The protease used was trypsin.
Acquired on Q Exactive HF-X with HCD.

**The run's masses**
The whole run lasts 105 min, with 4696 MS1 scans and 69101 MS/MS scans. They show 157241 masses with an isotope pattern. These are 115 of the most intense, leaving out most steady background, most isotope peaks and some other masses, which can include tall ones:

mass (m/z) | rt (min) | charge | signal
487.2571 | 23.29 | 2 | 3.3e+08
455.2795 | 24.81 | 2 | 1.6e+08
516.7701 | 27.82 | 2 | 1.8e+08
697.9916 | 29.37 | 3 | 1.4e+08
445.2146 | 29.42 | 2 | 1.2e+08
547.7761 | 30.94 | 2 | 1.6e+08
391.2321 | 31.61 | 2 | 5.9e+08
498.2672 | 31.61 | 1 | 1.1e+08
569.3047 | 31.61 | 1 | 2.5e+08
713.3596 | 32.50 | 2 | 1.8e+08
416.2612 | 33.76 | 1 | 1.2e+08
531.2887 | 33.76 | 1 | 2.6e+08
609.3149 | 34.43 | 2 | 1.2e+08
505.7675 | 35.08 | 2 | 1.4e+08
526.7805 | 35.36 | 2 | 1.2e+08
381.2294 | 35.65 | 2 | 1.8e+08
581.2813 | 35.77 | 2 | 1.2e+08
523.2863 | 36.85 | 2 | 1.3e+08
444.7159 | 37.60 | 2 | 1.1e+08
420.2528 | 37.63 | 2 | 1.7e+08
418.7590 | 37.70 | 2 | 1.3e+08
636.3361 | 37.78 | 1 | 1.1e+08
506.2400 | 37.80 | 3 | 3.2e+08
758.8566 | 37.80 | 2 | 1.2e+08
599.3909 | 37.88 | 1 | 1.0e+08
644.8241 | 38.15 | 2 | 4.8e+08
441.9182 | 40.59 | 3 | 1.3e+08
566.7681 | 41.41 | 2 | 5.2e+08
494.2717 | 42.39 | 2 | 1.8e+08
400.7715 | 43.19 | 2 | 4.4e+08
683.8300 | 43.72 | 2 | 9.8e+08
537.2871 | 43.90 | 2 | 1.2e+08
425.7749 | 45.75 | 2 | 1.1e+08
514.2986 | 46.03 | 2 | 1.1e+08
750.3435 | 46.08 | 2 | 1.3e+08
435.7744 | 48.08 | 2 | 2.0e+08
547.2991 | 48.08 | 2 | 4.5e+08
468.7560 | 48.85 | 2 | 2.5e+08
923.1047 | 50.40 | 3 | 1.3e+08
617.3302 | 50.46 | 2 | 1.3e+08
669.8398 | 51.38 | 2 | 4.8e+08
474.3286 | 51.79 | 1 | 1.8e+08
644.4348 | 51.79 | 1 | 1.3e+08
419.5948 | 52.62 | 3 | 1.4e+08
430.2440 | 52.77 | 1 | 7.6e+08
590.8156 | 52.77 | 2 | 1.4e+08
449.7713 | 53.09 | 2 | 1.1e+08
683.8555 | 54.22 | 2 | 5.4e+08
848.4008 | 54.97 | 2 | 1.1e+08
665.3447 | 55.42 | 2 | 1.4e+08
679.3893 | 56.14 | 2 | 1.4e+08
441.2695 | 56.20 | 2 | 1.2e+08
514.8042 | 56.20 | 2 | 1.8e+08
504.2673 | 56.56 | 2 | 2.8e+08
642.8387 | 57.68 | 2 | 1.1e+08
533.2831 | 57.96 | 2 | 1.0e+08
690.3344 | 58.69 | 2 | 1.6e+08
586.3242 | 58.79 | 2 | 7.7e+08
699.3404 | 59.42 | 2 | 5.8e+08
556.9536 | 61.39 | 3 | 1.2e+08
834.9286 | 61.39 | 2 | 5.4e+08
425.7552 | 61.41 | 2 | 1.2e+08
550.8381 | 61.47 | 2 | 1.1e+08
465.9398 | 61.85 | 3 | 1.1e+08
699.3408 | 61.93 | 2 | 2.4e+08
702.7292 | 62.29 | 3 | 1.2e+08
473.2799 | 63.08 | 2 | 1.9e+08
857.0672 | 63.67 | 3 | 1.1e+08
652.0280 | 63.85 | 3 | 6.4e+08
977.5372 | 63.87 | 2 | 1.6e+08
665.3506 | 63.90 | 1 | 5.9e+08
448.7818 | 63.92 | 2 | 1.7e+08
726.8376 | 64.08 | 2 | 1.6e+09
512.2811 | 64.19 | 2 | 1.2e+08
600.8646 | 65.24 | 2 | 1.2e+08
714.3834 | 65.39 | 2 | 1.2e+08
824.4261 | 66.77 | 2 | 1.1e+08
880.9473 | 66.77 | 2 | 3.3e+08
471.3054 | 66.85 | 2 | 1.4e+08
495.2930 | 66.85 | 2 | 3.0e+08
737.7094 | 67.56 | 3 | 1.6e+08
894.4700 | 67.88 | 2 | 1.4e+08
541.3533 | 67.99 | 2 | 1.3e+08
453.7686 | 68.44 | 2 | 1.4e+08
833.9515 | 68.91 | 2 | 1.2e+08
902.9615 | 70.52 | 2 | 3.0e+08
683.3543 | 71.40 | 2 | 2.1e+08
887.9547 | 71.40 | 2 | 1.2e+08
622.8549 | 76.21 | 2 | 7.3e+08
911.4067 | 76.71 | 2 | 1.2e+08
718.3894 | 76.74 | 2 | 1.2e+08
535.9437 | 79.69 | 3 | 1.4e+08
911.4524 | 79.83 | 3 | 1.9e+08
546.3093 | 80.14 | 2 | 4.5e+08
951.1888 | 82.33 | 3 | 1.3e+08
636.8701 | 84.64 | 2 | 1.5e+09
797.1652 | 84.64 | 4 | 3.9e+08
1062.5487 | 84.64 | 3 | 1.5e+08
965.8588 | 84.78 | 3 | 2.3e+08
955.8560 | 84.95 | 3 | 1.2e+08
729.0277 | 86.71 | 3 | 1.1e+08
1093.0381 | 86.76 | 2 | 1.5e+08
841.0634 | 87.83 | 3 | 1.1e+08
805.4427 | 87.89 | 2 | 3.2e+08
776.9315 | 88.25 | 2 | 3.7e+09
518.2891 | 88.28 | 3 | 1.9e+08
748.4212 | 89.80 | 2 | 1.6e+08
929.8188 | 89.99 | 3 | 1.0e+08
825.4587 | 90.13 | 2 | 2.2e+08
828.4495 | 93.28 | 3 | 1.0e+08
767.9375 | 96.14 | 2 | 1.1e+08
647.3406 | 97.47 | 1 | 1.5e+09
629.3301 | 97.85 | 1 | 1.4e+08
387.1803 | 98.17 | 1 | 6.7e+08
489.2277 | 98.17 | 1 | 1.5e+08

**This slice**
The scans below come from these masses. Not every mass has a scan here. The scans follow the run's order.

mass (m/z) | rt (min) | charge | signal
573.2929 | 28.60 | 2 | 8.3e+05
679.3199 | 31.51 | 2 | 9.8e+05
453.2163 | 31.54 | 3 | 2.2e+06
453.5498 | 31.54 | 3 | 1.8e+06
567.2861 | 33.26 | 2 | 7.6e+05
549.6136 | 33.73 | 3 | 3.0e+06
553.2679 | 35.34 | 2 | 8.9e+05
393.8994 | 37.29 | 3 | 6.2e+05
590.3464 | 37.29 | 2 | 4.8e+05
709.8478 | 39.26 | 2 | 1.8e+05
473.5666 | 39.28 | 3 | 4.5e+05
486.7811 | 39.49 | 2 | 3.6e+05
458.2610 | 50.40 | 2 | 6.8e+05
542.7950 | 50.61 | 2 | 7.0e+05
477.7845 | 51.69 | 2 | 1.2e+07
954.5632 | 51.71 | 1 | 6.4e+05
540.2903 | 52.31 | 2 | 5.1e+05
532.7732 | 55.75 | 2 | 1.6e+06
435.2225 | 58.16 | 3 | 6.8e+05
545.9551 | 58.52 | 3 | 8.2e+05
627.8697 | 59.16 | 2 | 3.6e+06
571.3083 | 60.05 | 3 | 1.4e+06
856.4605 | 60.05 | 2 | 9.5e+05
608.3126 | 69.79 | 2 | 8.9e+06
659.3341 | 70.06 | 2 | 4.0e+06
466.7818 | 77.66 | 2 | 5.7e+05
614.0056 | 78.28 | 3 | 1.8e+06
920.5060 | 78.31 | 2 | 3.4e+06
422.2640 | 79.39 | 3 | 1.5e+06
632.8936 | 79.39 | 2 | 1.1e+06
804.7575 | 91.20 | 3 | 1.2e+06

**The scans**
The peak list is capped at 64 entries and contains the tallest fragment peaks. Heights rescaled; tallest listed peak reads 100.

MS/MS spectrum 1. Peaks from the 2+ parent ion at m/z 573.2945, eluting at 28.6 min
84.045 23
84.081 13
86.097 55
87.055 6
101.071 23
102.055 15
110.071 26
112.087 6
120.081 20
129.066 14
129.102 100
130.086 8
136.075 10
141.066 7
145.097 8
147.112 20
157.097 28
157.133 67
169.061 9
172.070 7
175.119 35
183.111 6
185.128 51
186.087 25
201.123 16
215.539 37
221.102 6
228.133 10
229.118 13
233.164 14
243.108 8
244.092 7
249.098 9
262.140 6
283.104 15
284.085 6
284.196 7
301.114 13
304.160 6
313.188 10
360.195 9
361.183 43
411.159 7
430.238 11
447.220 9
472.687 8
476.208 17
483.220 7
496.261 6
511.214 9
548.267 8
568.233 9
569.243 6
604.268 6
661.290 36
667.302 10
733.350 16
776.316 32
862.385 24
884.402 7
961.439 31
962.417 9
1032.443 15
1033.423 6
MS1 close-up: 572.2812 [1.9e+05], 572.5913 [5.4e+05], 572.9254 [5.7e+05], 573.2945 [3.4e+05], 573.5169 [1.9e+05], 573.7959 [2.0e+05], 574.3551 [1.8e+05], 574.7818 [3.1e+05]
Plausible peptides:
#1 AIVENATNADK [very strong, 99%]
Fragment assignments: imm. E-H2O (84.05), imm. K-NH3 (84.08), imm. L/I (86.10), imm. N (87.06), imm. E (102.06), y1-H2O (129.10), y1-NH3 (130.09), y1 (147.11), a2 (157.13), b2 (185.13), y2 (262.14), b3 (284.20), internal NAD (301.11), y4 (447.22), y5 (548.27), y7 (733.35), y8 (862.39), y9 (961.44)

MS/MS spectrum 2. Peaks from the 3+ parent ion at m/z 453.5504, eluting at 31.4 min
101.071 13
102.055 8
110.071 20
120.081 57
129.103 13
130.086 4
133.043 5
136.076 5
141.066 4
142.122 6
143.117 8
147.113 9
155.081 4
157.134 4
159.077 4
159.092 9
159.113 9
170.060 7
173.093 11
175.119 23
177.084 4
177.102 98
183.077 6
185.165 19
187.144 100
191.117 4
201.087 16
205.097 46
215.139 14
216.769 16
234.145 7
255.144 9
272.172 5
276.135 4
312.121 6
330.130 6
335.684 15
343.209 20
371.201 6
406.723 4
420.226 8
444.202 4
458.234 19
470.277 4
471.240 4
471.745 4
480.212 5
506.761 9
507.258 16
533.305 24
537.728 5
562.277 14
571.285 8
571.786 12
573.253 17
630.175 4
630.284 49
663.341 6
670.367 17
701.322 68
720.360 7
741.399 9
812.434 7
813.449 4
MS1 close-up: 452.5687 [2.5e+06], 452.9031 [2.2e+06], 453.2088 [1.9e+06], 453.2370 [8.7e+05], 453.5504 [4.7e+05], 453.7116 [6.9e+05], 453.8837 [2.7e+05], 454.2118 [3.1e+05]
Plausible peptides:
#1 VIADC[+57.0215]NQHWSK selected as M+1 [strong, 90%]
Fragment assignments: imm. Q (101.07), imm. H (110.07), y1-H2O (129.10), y1-NH3 (130.09), imm. C(cam) (133.04), y1 (147.11), imm. W (159.09), a2 (185.17), y2 (234.15), y3 (420.23), y7^2 (480.21), y8^2 (537.73), y9^2 (573.25)

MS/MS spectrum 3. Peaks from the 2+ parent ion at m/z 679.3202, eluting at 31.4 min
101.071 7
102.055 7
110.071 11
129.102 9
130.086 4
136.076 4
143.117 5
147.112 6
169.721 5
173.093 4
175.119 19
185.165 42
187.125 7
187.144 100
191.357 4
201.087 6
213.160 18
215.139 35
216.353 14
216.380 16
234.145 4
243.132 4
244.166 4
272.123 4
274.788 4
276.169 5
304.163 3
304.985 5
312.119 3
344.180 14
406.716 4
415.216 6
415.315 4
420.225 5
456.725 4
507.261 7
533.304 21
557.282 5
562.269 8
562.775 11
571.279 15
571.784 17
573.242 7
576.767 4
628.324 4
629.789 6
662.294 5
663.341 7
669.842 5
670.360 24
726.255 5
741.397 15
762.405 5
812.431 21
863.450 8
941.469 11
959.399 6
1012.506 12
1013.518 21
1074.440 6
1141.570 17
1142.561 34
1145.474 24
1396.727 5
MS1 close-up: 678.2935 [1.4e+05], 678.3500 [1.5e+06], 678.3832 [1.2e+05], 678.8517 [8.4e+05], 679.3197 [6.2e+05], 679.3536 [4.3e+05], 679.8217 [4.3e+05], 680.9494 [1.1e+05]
Plausible peptides:
#1 VIADC[+57.0215]NQHWSK [very strong, 99%]
Fragment assignments: imm. Q (101.07), imm. H (110.07), y1-H2O (129.10), y1-NH3 (130.09), y1 (147.11), a2 (185.17), b2 (213.16), y2 (234.15), y3 (420.23), y4 (557.28), y9^2 (573.24), y10^2 (629.79), y8 (1074.44), y9 (1145.47)

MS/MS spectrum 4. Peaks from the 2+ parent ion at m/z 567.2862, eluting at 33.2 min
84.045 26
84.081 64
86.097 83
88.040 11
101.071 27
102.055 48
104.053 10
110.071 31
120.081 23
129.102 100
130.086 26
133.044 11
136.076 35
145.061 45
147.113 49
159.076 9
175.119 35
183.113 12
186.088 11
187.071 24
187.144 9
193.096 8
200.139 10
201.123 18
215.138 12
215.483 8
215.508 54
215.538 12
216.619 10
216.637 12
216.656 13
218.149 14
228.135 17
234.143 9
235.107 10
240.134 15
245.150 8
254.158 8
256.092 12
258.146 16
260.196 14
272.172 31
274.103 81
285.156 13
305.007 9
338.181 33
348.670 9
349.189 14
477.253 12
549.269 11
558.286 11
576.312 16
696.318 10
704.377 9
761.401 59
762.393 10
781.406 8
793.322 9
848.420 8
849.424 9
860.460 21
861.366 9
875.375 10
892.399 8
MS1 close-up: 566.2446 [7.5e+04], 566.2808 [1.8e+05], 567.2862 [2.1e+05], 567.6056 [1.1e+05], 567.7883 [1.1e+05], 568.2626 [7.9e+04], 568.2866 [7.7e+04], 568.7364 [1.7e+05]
Plausible peptides:
#1 SGEVGQVQMAK [very strong, 99%]
Fragment assignments: imm. E-H2O (84.05), imm. K-NH3 (84.08), imm. Q (101.07), imm. E (102.06), imm. M (104.05), y1-H2O (129.10), y1-NH3 (130.09), b2 (145.06), y1 (147.11), y2-H2O (200.14), y2-NH3 (201.12), y2 (218.15), b3-H2O (256.09), b3 (274.10), internal VGQ (285.16), y3 (349.19), y4 (477.25), p-H2O^2 (558.29), y5 (576.31), y6 (704.38), y7 (761.40), y8 (860.46)

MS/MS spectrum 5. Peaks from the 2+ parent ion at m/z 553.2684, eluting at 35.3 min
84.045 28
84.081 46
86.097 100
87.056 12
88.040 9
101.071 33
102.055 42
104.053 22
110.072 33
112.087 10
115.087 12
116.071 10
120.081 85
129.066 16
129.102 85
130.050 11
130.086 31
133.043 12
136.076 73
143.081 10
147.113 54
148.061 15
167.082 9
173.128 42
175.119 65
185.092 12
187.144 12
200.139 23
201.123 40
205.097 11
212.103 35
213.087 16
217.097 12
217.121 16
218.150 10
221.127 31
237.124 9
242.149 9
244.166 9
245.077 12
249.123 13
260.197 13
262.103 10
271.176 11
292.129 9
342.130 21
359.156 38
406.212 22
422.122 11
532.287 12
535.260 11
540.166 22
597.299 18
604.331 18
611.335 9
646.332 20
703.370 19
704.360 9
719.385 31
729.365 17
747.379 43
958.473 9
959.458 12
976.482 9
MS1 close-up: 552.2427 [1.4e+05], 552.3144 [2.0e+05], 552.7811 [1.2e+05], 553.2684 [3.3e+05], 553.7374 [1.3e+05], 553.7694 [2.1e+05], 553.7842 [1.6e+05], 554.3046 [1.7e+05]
Plausible peptides:
#1 FRVENTPNE [strong, 85%]
#2 none of these [very weak, 15%]
Fragment assignments: imm. E-H2O (84.05), imm. N (87.06), imm. E (102.06), imm. R-NH3 (112.09), imm. F (120.08), y1-H2O (130.05), y1 (148.06), y2-NH3 (245.08), y2 (262.10), y3-NH3 (342.13), y3 (359.16), b4 (532.29), b5 (646.33), a6 (719.39), b6-H2O (729.37), b6 (747.38), b8 (958.47)

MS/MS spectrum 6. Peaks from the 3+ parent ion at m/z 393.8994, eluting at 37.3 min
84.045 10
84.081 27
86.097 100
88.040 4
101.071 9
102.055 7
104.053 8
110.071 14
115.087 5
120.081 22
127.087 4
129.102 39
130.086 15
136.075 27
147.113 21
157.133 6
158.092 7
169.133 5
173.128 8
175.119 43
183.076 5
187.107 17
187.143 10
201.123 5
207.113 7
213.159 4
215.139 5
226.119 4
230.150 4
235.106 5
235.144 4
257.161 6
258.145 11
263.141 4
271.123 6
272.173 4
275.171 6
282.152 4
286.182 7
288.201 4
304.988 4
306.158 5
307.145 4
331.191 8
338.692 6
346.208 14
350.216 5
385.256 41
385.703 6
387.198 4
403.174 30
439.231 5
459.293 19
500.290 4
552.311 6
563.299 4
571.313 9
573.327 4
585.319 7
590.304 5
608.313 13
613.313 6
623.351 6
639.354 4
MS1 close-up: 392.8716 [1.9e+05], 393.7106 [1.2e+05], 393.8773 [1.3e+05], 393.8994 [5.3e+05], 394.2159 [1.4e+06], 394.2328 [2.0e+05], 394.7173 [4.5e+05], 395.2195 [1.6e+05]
Plausible peptides:
#1 VIHGNSLLAQK [strong, 95%]
Fragment assignments: imm. Q-NH3 (84.05), imm. K-NH3 (84.08), imm. L/I (86.10), imm. Q (101.07), imm. H (110.07), y1-H2O (129.10), y1-NH3 (130.09), y1 (147.11), b2 (213.16), y4^2 (230.15), y2-H2O (257.16), y2-NH3 (258.15), y2 (275.17), y3 (346.21), b3 (350.22), y4 (459.29), b6-H2O (590.30), b6 (608.31)

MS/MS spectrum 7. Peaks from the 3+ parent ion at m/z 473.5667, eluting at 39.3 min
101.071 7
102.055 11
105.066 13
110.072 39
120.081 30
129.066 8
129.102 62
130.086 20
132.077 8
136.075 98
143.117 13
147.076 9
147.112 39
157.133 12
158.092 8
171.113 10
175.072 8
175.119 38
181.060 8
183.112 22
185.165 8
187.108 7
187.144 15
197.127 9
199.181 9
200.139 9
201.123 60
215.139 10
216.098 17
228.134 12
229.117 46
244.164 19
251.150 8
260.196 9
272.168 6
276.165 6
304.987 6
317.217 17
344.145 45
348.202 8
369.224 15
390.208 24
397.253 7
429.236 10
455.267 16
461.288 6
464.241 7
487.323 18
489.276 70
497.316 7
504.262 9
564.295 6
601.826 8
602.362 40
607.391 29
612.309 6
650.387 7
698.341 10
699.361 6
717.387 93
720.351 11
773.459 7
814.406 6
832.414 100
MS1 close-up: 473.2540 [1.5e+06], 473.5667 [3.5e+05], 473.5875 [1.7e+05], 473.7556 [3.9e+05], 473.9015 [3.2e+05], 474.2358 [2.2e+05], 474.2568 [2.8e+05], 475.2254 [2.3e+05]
Plausible peptides:
#1 NC[+57.0215]QHQTYGIGLK [strong, 85%]
#2 none of these [very weak, 15%]
Fragment assignments: imm. Q (101.07), imm. H (110.07), y1-H2O (129.10), y1-NH3 (130.09), imm. Y (136.08), y1 (147.11), internal GIG (228.13), y5^2 (244.16), y2 (260.20), y3 (317.22), y5 (487.32), y10-NH3^2 (564.30), y6 (650.39)

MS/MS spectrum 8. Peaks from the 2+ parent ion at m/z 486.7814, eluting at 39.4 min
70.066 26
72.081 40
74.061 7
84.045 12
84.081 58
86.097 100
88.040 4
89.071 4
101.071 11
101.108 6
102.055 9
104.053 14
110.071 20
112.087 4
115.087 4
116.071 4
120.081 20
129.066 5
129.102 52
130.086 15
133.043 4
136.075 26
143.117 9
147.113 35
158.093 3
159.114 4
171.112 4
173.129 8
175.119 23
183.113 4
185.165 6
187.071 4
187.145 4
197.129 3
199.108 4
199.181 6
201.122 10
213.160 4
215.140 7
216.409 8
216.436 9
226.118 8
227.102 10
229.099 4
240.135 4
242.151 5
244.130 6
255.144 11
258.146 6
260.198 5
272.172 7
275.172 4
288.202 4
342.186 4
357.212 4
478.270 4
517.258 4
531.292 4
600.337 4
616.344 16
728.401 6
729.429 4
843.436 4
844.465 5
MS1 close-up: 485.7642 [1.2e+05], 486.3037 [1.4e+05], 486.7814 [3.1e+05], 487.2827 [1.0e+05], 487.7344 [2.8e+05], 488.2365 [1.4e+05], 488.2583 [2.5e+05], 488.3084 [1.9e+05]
Plausible peptides:
#1 KDIPMLQK [moderate, 75%]
#2 none of these [very weak, 25%]
Fragment assignments: imm. P (70.07), imm. Q-NH3 (84.05), imm. K-NH3 (84.08), imm. L/I (86.10), imm. D (88.04), imm. Q (101.07), a1 (101.11), imm. M (104.05), y1-H2O (129.10), y1-NH3 (130.09), y1 (147.11), b2-H2O (226.12), b2-NH3 (227.10), b2 (244.13), y2-NH3 (258.15), y2 (275.17), internal IPM (342.19), b3 (357.21), p-NH3^2 (478.27), y5 (616.34), y6 (729.43), y7 (844.47)

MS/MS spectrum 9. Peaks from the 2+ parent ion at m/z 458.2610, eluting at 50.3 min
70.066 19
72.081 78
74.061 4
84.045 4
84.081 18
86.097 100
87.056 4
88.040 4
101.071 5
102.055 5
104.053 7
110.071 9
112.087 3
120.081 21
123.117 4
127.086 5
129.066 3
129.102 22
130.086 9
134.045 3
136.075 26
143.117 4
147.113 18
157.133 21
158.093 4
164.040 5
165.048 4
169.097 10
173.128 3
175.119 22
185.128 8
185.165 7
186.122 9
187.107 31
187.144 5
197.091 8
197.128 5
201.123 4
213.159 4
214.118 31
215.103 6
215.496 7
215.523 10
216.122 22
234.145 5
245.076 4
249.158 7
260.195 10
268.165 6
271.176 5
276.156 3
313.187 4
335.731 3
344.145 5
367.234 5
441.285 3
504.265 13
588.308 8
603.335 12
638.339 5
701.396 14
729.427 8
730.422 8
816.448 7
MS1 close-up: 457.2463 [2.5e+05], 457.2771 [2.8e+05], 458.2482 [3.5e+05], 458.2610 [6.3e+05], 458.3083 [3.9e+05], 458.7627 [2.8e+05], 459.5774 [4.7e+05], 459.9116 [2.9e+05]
Plausible peptides:
#1 VNVVDELK [strong, 90%]
Fragment assignments: imm. V (72.08), imm. E-H2O (84.05), imm. K-NH3 (84.08), imm. L/I (86.10), imm. N (87.06), imm. D (88.04), imm. E (102.06), y1-H2O (129.10), y1-NH3 (130.09), y1 (147.11), a2 (186.12), internal VD-CO (187.11), b2-NH3 (197.09), b2 (214.12), internal VD (215.10), internal DE (245.08), y2 (260.20), b3 (313.19), internal VDE (344.15), y4 (504.27), y5 (603.34), y7 (816.45)

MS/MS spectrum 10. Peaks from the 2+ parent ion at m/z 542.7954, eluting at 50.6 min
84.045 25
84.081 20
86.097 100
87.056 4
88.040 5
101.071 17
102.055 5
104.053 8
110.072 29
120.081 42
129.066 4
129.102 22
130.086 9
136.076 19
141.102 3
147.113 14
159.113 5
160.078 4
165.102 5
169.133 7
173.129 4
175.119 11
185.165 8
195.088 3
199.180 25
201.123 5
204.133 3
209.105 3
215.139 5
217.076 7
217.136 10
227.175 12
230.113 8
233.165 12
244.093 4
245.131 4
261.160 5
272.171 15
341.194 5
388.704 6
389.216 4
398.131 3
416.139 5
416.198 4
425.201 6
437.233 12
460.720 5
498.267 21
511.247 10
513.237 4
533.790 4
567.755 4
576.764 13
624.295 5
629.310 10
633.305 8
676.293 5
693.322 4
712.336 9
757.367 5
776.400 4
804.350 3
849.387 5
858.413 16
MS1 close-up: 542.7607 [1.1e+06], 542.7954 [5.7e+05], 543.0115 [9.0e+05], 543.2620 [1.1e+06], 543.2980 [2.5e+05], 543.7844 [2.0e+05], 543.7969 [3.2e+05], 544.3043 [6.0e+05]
Plausible peptides:
#1 LLTQMPEPR [very strong, 99%]
Fragment assignments: imm. E-H2O (84.05), imm. L/I (86.10), imm. Q (101.07), imm. E (102.06), imm. M (104.05), y1 (175.12), a2 (199.18), b2 (227.18), y2 (272.17), y4 (498.27), p-H2O^2 (533.79), y5 (629.31), y6 (757.37), y7 (858.41)

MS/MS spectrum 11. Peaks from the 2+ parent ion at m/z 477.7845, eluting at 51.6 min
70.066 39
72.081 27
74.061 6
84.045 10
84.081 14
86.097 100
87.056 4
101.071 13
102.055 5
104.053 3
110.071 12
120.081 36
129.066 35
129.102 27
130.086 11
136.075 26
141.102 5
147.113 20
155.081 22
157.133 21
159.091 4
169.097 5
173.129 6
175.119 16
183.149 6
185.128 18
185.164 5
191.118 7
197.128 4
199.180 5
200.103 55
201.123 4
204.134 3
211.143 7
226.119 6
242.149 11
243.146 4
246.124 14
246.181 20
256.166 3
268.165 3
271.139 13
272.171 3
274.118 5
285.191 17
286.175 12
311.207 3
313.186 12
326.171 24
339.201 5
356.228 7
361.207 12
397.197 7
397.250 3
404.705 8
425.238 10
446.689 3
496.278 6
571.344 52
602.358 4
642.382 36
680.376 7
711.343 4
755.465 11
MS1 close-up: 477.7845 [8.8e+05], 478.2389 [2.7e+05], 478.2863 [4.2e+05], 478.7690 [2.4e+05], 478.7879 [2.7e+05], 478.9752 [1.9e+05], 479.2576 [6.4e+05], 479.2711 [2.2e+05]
Plausible peptides:
#1 AGAIAPIDVK [very strong, 99%]
Fragment assignments: imm. P (70.07), imm. V (72.08), imm. K-NH3 (84.08), imm. L/I (86.10), a2 (101.07), b2 (129.07), y1-H2O (129.10), y1-NH3 (130.09), internal AP-CO (141.10), y1 (147.11), internal AI-CO (157.13), internal AP (169.10), internal PI-CO (183.15), internal AI (185.13), b3 (200.10), internal PI (211.14), internal GAI (242.15), y2 (246.18), internal AIA (256.17), a4 (285.19), y5^2 (286.18), b4 (313.19), internal PID (326.17), y3 (361.21), internal PIDV (425.24), y5 (571.34), y6 (642.38), y7 (755.47)

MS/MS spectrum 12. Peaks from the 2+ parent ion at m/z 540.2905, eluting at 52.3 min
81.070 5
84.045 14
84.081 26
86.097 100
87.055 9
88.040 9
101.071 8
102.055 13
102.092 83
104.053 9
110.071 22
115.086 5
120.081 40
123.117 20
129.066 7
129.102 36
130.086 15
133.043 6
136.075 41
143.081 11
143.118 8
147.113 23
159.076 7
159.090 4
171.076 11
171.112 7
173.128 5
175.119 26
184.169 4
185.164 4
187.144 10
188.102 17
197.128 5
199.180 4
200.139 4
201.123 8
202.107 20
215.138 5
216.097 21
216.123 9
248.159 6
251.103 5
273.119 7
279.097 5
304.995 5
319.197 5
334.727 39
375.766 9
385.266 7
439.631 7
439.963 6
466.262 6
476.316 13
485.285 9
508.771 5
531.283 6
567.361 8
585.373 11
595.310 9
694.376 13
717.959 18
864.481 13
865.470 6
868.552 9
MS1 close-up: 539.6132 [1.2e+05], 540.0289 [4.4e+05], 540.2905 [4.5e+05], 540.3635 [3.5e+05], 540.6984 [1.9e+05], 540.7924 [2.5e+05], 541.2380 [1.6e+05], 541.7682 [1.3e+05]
Plausible peptides:
#1 NTGIVEFATK [very strong, 99%]
Fragment assignments: imm. E-H2O (84.05), imm. K-NH3 (84.08), imm. L/I (86.10), a1 (87.06), imm. E (102.06), imm. F (120.08), y1-H2O (129.10), y1-NH3 (130.09), y1 (147.11), a2 (188.10), b2 (216.10), y2 (248.16), b3 (273.12), y3 (319.20), y4 (466.26), p-H2O^2 (531.28), y5 (595.31), y6 (694.38), y8 (864.48)

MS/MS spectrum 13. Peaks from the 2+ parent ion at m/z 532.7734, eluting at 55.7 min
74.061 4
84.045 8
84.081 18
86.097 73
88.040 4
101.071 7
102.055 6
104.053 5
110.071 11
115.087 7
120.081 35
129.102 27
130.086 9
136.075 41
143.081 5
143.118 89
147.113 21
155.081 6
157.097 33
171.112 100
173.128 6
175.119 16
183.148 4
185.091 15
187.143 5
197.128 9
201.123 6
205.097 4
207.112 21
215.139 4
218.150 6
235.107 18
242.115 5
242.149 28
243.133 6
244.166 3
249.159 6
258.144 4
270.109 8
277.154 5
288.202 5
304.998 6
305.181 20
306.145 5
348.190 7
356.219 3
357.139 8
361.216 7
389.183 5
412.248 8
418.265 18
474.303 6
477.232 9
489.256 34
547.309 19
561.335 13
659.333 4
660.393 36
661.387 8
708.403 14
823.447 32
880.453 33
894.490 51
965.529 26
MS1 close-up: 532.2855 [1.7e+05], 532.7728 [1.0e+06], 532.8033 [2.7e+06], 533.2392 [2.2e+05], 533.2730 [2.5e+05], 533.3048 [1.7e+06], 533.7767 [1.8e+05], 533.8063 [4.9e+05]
Plausible peptides:
#1 SPGDFSLSVR [very strong, 99%]
Fragment assignments: imm. L/I (86.10), imm. D (88.04), imm. F (120.08), a2 (157.10), y1 (175.12), b2 (185.09), b3 (242.12), internal PGD (270.11), internal FSL (348.19), b4 (357.14), y3 (361.22), y4 (474.30), y9^2 (489.26), y5 (561.34), y6 (708.40), y8 (880.45)

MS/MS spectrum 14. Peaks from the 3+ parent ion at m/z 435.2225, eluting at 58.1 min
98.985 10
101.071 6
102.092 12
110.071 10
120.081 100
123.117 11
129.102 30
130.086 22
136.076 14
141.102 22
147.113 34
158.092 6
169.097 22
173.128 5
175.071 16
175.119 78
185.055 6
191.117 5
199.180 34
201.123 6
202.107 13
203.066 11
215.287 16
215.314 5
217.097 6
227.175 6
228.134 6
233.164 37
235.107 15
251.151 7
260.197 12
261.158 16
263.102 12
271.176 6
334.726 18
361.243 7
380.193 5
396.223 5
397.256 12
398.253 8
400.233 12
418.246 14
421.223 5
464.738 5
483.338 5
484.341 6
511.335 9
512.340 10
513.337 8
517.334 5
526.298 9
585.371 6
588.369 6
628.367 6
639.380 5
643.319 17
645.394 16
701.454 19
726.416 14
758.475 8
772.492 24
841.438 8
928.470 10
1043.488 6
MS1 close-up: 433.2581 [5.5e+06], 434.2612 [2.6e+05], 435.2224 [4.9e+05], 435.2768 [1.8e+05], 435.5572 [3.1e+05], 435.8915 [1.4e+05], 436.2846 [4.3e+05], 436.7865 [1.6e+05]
Plausible peptides:
#1 LFDSDSLEHLK [very strong, 99%]
Fragment assignments: imm. H (110.07), imm. F (120.08), y1-H2O (129.10), y1-NH3 (130.09), y1 (147.11), a2 (233.16), y2 (260.20), b2 (261.16), internal LEH (380.19), y3 (397.26), y7^2 (421.22), y8^2 (464.74), y4 (526.30), y5 (639.38), y6 (726.42), y7 (841.44), y8 (928.47), y9 (1043.49)

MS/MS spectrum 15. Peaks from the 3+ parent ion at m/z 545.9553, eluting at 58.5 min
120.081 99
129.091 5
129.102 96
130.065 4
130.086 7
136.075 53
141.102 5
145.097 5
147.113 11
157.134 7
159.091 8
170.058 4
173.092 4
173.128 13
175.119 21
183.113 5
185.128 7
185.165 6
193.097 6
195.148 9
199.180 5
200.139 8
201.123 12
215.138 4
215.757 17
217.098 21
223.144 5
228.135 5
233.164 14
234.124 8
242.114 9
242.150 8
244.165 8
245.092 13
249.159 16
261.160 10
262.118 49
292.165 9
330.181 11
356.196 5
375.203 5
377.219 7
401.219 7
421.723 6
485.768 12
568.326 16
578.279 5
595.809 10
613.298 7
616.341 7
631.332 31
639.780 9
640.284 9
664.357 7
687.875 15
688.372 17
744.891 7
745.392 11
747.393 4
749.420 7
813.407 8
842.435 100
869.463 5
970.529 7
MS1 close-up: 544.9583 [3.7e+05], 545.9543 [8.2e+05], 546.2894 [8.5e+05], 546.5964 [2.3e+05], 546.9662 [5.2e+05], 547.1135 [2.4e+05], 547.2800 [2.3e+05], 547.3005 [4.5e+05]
Plausible peptides:
#1 FNLAGYKPEEVNVR [very strong, 99%]
Fragment assignments: imm. F (120.08), imm. Y (136.08), internal LA-CO (157.13), y1 (175.12), internal LA (185.13), internal NL-CO (200.14), internal NL (228.14), a2 (234.12), internal LAG (242.15), b2-NH3 (245.09), b2 (262.12), internal YK (292.17), b3 (375.20), y7^2 (421.72), y8^2 (485.77), y10^2 (595.81), y5 (616.34), y11^2 (631.33), y12^2 (687.88), y12^2 isotope (688.37), y13^2 (744.89), y6 (745.39), y7 (842.44), y8 (970.53)

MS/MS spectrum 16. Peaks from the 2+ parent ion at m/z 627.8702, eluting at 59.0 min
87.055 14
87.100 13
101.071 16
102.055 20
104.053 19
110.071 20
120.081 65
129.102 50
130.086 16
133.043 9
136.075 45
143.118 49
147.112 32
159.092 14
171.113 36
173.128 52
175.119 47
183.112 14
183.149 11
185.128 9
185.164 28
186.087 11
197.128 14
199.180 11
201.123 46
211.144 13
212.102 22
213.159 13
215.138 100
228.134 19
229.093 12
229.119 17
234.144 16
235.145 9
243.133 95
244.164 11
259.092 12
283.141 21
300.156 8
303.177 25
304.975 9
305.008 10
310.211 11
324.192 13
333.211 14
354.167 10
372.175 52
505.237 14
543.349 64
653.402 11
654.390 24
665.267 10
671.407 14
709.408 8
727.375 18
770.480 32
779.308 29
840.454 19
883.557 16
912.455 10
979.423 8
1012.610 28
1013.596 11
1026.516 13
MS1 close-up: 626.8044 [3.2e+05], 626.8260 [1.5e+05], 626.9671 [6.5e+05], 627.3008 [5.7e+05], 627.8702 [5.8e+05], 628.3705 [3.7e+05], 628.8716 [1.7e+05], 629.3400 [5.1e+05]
Plausible peptides: no peptide assigned

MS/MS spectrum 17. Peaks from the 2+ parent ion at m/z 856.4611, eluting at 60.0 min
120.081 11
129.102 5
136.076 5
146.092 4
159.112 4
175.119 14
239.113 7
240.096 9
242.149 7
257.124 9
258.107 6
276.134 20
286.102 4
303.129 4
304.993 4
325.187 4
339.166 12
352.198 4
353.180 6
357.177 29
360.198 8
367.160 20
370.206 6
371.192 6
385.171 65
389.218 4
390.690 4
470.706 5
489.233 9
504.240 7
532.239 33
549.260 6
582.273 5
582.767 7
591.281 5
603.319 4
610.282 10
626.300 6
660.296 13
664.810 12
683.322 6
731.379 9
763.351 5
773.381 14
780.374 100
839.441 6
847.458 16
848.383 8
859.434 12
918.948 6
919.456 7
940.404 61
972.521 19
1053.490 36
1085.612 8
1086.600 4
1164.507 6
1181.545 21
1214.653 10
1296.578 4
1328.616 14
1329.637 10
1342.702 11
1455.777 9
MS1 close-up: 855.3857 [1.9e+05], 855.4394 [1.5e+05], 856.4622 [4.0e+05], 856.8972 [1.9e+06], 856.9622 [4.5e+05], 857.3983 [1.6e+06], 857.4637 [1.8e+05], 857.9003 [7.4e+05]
Plausible peptides:
#1 QQIQEILQQNSNLR [very strong, 99%]
Fragment assignments: y1 (175.12), b2-H2O (239.11), b2-NH3 (240.10), b2 (257.12), b3-H2O (352.20), b3-NH3 (353.18), b3 (370.21), internal IQE (371.19), y5 (603.32), b5-NH3 (610.28), y6 (731.38), p-H2O^2 (847.46), y7 (859.43), y8 (972.52), y9 (1085.61), y10 (1214.65), y11 (1342.70), y12 (1455.78)

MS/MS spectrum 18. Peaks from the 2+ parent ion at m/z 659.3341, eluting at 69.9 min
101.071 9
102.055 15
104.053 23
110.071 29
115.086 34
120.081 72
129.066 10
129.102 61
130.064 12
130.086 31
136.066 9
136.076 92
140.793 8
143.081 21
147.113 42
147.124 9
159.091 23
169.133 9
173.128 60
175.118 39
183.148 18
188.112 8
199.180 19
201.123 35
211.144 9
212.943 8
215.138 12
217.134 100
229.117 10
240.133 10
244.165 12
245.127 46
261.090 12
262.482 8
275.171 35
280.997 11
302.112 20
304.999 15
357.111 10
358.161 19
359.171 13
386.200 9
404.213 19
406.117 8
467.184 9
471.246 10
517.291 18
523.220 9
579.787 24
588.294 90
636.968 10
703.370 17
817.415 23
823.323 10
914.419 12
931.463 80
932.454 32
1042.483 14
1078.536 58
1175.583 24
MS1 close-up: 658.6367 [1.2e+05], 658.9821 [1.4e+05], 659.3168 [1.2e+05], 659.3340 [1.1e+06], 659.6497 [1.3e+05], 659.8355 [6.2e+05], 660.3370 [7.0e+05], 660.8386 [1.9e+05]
Plausible peptides:
#1 AAPFNNWLEGAK [very strong, 99%]
Fragment assignments: internal GA-CO (101.07), imm. E (102.06), a2 (115.09), imm. F (120.08), internal GA (129.07), y1-H2O (129.10), y1-NH3 (130.09), b2 (143.08), y1 (147.11), imm. W (159.09), y2-NH3 (201.12), internal PF-CO (217.13), b3 (240.13), internal PF (245.13), y3 (275.17), internal PFN (359.17), y4-H2O (386.20), y4 (404.21), y5 (517.29), y10-NH3^2 (579.79), y10^2 (588.29), y6 (703.37), y7 (817.42), y8-NH3 (914.42), y8 (931.46), y9 (1078.54), y10 (1175.58)

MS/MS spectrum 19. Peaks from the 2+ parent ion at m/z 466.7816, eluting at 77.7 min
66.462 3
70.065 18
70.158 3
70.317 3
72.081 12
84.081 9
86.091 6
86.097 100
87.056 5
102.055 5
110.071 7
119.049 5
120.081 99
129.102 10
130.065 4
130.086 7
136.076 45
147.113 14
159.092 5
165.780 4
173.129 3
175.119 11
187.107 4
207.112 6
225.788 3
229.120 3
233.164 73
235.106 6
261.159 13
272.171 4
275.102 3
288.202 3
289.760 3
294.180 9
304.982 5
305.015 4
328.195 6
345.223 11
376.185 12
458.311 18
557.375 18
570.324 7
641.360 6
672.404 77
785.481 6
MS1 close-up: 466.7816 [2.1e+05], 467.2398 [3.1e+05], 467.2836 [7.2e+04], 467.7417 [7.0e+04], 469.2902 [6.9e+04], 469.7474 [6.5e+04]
Plausible peptides:
#1 FIDVLGLR [very strong, 99%]
Fragment assignments: imm. V (72.08), imm. L/I (86.10), imm. F (120.08), y1 (175.12), a2 (233.16), b2 (261.16), y2 (288.20), y3-NH3 (328.20), y3 (345.22), b3 (376.19), y4 (458.31), y5 (557.38), b5-H2O (570.32), y6 (672.40), y7 (785.48)

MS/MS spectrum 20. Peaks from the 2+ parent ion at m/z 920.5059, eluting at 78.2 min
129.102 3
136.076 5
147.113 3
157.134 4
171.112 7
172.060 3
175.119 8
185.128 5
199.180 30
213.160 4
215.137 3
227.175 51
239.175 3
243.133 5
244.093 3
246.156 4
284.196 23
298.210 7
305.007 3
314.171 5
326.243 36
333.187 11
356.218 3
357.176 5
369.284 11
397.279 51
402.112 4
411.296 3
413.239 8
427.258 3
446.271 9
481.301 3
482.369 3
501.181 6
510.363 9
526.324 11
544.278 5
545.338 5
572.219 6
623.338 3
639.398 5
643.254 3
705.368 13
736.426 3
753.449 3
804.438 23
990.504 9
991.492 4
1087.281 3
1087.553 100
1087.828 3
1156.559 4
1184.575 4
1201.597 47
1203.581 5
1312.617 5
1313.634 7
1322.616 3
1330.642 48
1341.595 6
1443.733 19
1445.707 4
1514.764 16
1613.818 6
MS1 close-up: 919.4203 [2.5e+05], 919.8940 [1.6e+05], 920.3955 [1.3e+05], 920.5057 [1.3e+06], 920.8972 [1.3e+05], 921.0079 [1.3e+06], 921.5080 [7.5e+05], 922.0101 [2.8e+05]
Plausible peptides:
#1 IIVAIENPADVC[+57.0215]VISAR [very strong, 99%]
Fragment assignments: internal AI-CO (157.13), internal VA (171.11), y1 (175.12), internal AI (185.13), a2 (199.18), internal IV (213.16), internal IE-CO (215.14), b2 (227.18), internal IE (243.13), internal EN (244.09), y2 (246.16), internal IVA (284.20), internal AIE (314.17), b3 (326.24), y3 (333.19), internal IEN (357.18), a4 (369.28), b4 (397.28), internal VAIE (413.24), y4 (446.27), a5 (482.37), b5 (510.36), y10^2 (544.28), y5 (545.34), y6 (705.37), b7-NH3 (736.43), b7 (753.45), y7 (804.44), y9 (990.50), y10 (1087.55), y11-NH3 (1184.58), y11 (1201.60), y12-H2O (1312.62), y12 (1330.64), y13 (1443.73), y14 (1514.76), y15 (1613.82)

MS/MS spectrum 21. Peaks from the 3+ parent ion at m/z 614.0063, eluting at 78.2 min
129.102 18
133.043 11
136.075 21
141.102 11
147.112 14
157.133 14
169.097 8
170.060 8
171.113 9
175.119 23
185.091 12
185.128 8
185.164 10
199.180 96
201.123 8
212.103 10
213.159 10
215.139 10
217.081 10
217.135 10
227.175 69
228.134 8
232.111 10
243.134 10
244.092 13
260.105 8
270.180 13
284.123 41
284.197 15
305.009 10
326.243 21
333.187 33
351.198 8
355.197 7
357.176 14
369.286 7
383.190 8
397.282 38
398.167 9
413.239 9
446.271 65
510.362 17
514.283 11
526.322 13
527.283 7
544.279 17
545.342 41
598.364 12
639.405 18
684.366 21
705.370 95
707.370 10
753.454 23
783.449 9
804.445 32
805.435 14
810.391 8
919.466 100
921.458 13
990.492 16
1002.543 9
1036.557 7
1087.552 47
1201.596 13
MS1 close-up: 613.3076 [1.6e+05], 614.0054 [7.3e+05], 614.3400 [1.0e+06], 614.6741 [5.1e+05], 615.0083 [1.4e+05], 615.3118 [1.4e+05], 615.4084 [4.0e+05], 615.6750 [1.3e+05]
The same neutral mass as scan 20, at another charge and at about the same time. The peaks in common include that scan's y4, y5, y6, y7, y9, y10, y10^2 and y11.
Plausible peptides:
#1 IIVAIENPADVC[+57.0215]VISAR [very strong, 99%]
Fragment assignments: imm. C(cam) (133.04), internal PA-CO (141.10), internal AI-CO (157.13), internal PA (169.10), internal VA (171.11), y1 (175.12), internal AI (185.13), internal IV-CO (185.16), a2 (199.18), internal IS (201.12), internal NP (212.10), internal IV (213.16), internal IE-CO (215.14), b2 (227.18), internal VC[+57.0215]-CO (232.11), internal IE (243.13), internal EN (244.09), internal VC[+57.0215] (260.11), internal PAD (284.12), internal IVA (284.20), b3 (326.24), y3 (333.19), internal IEN (357.18), a4 (369.29), internal PADV (383.19), b4 (397.28), internal NPAD (398.17), internal VAIE (413.24), y4 (446.27), b5 (510.36), y10^2 (544.28), y5 (545.34), b6 (639.41), y6 (705.37), b7 (753.45), y7 (804.45), y8 (919.47), y9 (990.49), b10 (1036.56), y10 (1087.55), y11 (1201.60)

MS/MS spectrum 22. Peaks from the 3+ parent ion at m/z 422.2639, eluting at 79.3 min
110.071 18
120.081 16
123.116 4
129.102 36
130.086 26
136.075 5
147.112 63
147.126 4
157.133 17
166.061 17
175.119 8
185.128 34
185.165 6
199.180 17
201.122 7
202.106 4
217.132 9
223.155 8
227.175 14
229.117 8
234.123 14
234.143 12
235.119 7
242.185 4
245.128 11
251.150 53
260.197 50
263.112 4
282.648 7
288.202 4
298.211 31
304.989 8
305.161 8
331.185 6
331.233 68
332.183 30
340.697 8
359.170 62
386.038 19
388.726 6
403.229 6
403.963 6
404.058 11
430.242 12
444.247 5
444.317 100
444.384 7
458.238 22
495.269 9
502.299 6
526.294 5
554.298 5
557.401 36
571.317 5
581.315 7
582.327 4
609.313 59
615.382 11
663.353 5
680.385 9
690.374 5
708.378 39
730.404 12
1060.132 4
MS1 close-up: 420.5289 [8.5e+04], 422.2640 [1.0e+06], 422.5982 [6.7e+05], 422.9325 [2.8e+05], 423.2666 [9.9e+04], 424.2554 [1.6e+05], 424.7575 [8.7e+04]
Plausible peptides:
#1 IHPFNVLLALK [very strong, 99%]
Fragment assignments: imm. H (110.07), imm. F (120.08), y1-H2O (129.10), y1-NH3 (130.09), y1 (147.11), internal LA-CO (157.13), internal LA (185.13), internal LL-CO (199.18), internal PF-CO (217.13), a2 (223.16), internal LL (227.18), internal HP (235.12), y2-H2O (242.19), internal PF (245.13), b2 (251.15), y2 (260.20), internal LLA (298.21), b5^2 (305.16), y3 (331.23), internal PFN (359.17), y4 (444.32), internal PFNV (458.24), b4 (495.27), y5 (557.40), a5 (581.32), b5 (609.31), a6 (680.39), b6-H2O (690.37), b6 (708.38)

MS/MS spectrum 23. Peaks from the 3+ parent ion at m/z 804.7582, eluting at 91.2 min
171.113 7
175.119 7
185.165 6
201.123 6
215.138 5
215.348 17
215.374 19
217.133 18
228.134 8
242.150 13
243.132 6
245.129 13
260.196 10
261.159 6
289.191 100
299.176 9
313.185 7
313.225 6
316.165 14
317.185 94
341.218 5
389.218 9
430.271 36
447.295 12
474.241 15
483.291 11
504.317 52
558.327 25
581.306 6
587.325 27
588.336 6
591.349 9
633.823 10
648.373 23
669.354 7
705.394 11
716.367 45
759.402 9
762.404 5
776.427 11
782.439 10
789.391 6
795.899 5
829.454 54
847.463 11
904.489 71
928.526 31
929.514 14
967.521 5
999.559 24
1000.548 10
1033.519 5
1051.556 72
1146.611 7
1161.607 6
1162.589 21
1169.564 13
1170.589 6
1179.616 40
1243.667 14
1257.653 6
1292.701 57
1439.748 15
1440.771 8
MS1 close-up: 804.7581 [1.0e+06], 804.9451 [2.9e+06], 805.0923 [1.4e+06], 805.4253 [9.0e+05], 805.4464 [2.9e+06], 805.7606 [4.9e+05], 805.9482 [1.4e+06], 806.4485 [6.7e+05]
Plausible peptides:
#1 AVGLAAADIGGASDPFAVIE[+14.0157]VNNAR [very weak, 35%]
#2 none of these [moderate, 65%]
Fragment assignments: b2 (171.11), y1 (175.12), b3 (228.13), internal GLA (242.15), internal GLAA (313.19), a4 (313.23), internal PFA (316.17), b4 (341.22), y4 (474.24), b6 (483.29), b8 (669.35), y6 (716.37), b9 (782.44), y7 (829.45), y8 (928.53), b12 (967.52), y9 (999.56), y10 (1146.61), y24-NH3^2 (1162.59), b14 (1169.56), y11 (1243.67)

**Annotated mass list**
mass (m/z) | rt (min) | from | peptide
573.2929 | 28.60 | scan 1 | AIVENATNADK
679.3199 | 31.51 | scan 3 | VIADC[+57.0215]NQHWSK
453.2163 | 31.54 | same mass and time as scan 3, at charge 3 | VIADC[+57.0215]NQHWSK
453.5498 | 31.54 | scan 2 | VIADC[+57.0215]NQHWSK selected as M+1
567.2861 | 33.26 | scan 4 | SGEVGQVQMAK
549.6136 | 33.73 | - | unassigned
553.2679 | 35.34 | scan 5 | FRVENTPNE
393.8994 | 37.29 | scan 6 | VIHGNSLLAQK
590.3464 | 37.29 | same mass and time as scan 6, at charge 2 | VIHGNSLLAQK
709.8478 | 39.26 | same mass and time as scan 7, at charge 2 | NC[+57.0215]QHQTYGIGLK
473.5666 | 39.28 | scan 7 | NC[+57.0215]QHQTYGIGLK
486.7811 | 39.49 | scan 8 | KDIPMLQK (uncertain)
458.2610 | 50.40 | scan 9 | VNVVDELK
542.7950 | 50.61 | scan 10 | LLTQMPEPR
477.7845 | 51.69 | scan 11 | AGAIAPIDVK
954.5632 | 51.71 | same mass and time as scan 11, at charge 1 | AGAIAPIDVK
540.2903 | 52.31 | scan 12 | NTGIVEFATK
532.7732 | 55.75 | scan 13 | SPGDFSLSVR
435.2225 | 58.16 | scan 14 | LFDSDSLEHLK
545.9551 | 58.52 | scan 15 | FNLAGYKPEEVNVR
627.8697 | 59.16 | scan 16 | unassigned
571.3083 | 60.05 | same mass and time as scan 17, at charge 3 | QQIQEILQQNSNLR
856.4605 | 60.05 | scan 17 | QQIQEILQQNSNLR
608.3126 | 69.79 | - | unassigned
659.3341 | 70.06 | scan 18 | AAPFNNWLEGAK
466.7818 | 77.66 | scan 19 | FIDVLGLR
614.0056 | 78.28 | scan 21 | IIVAIENPADVC[+57.0215]VISAR
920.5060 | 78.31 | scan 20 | IIVAIENPADVC[+57.0215]VISAR
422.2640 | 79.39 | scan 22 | IHPFNVLLALK
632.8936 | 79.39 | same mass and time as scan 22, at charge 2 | IHPFNVLLALK
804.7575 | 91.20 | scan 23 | AVGLAAADIGGASDPFAVIE[+14.0157]VNNAR (only a guess)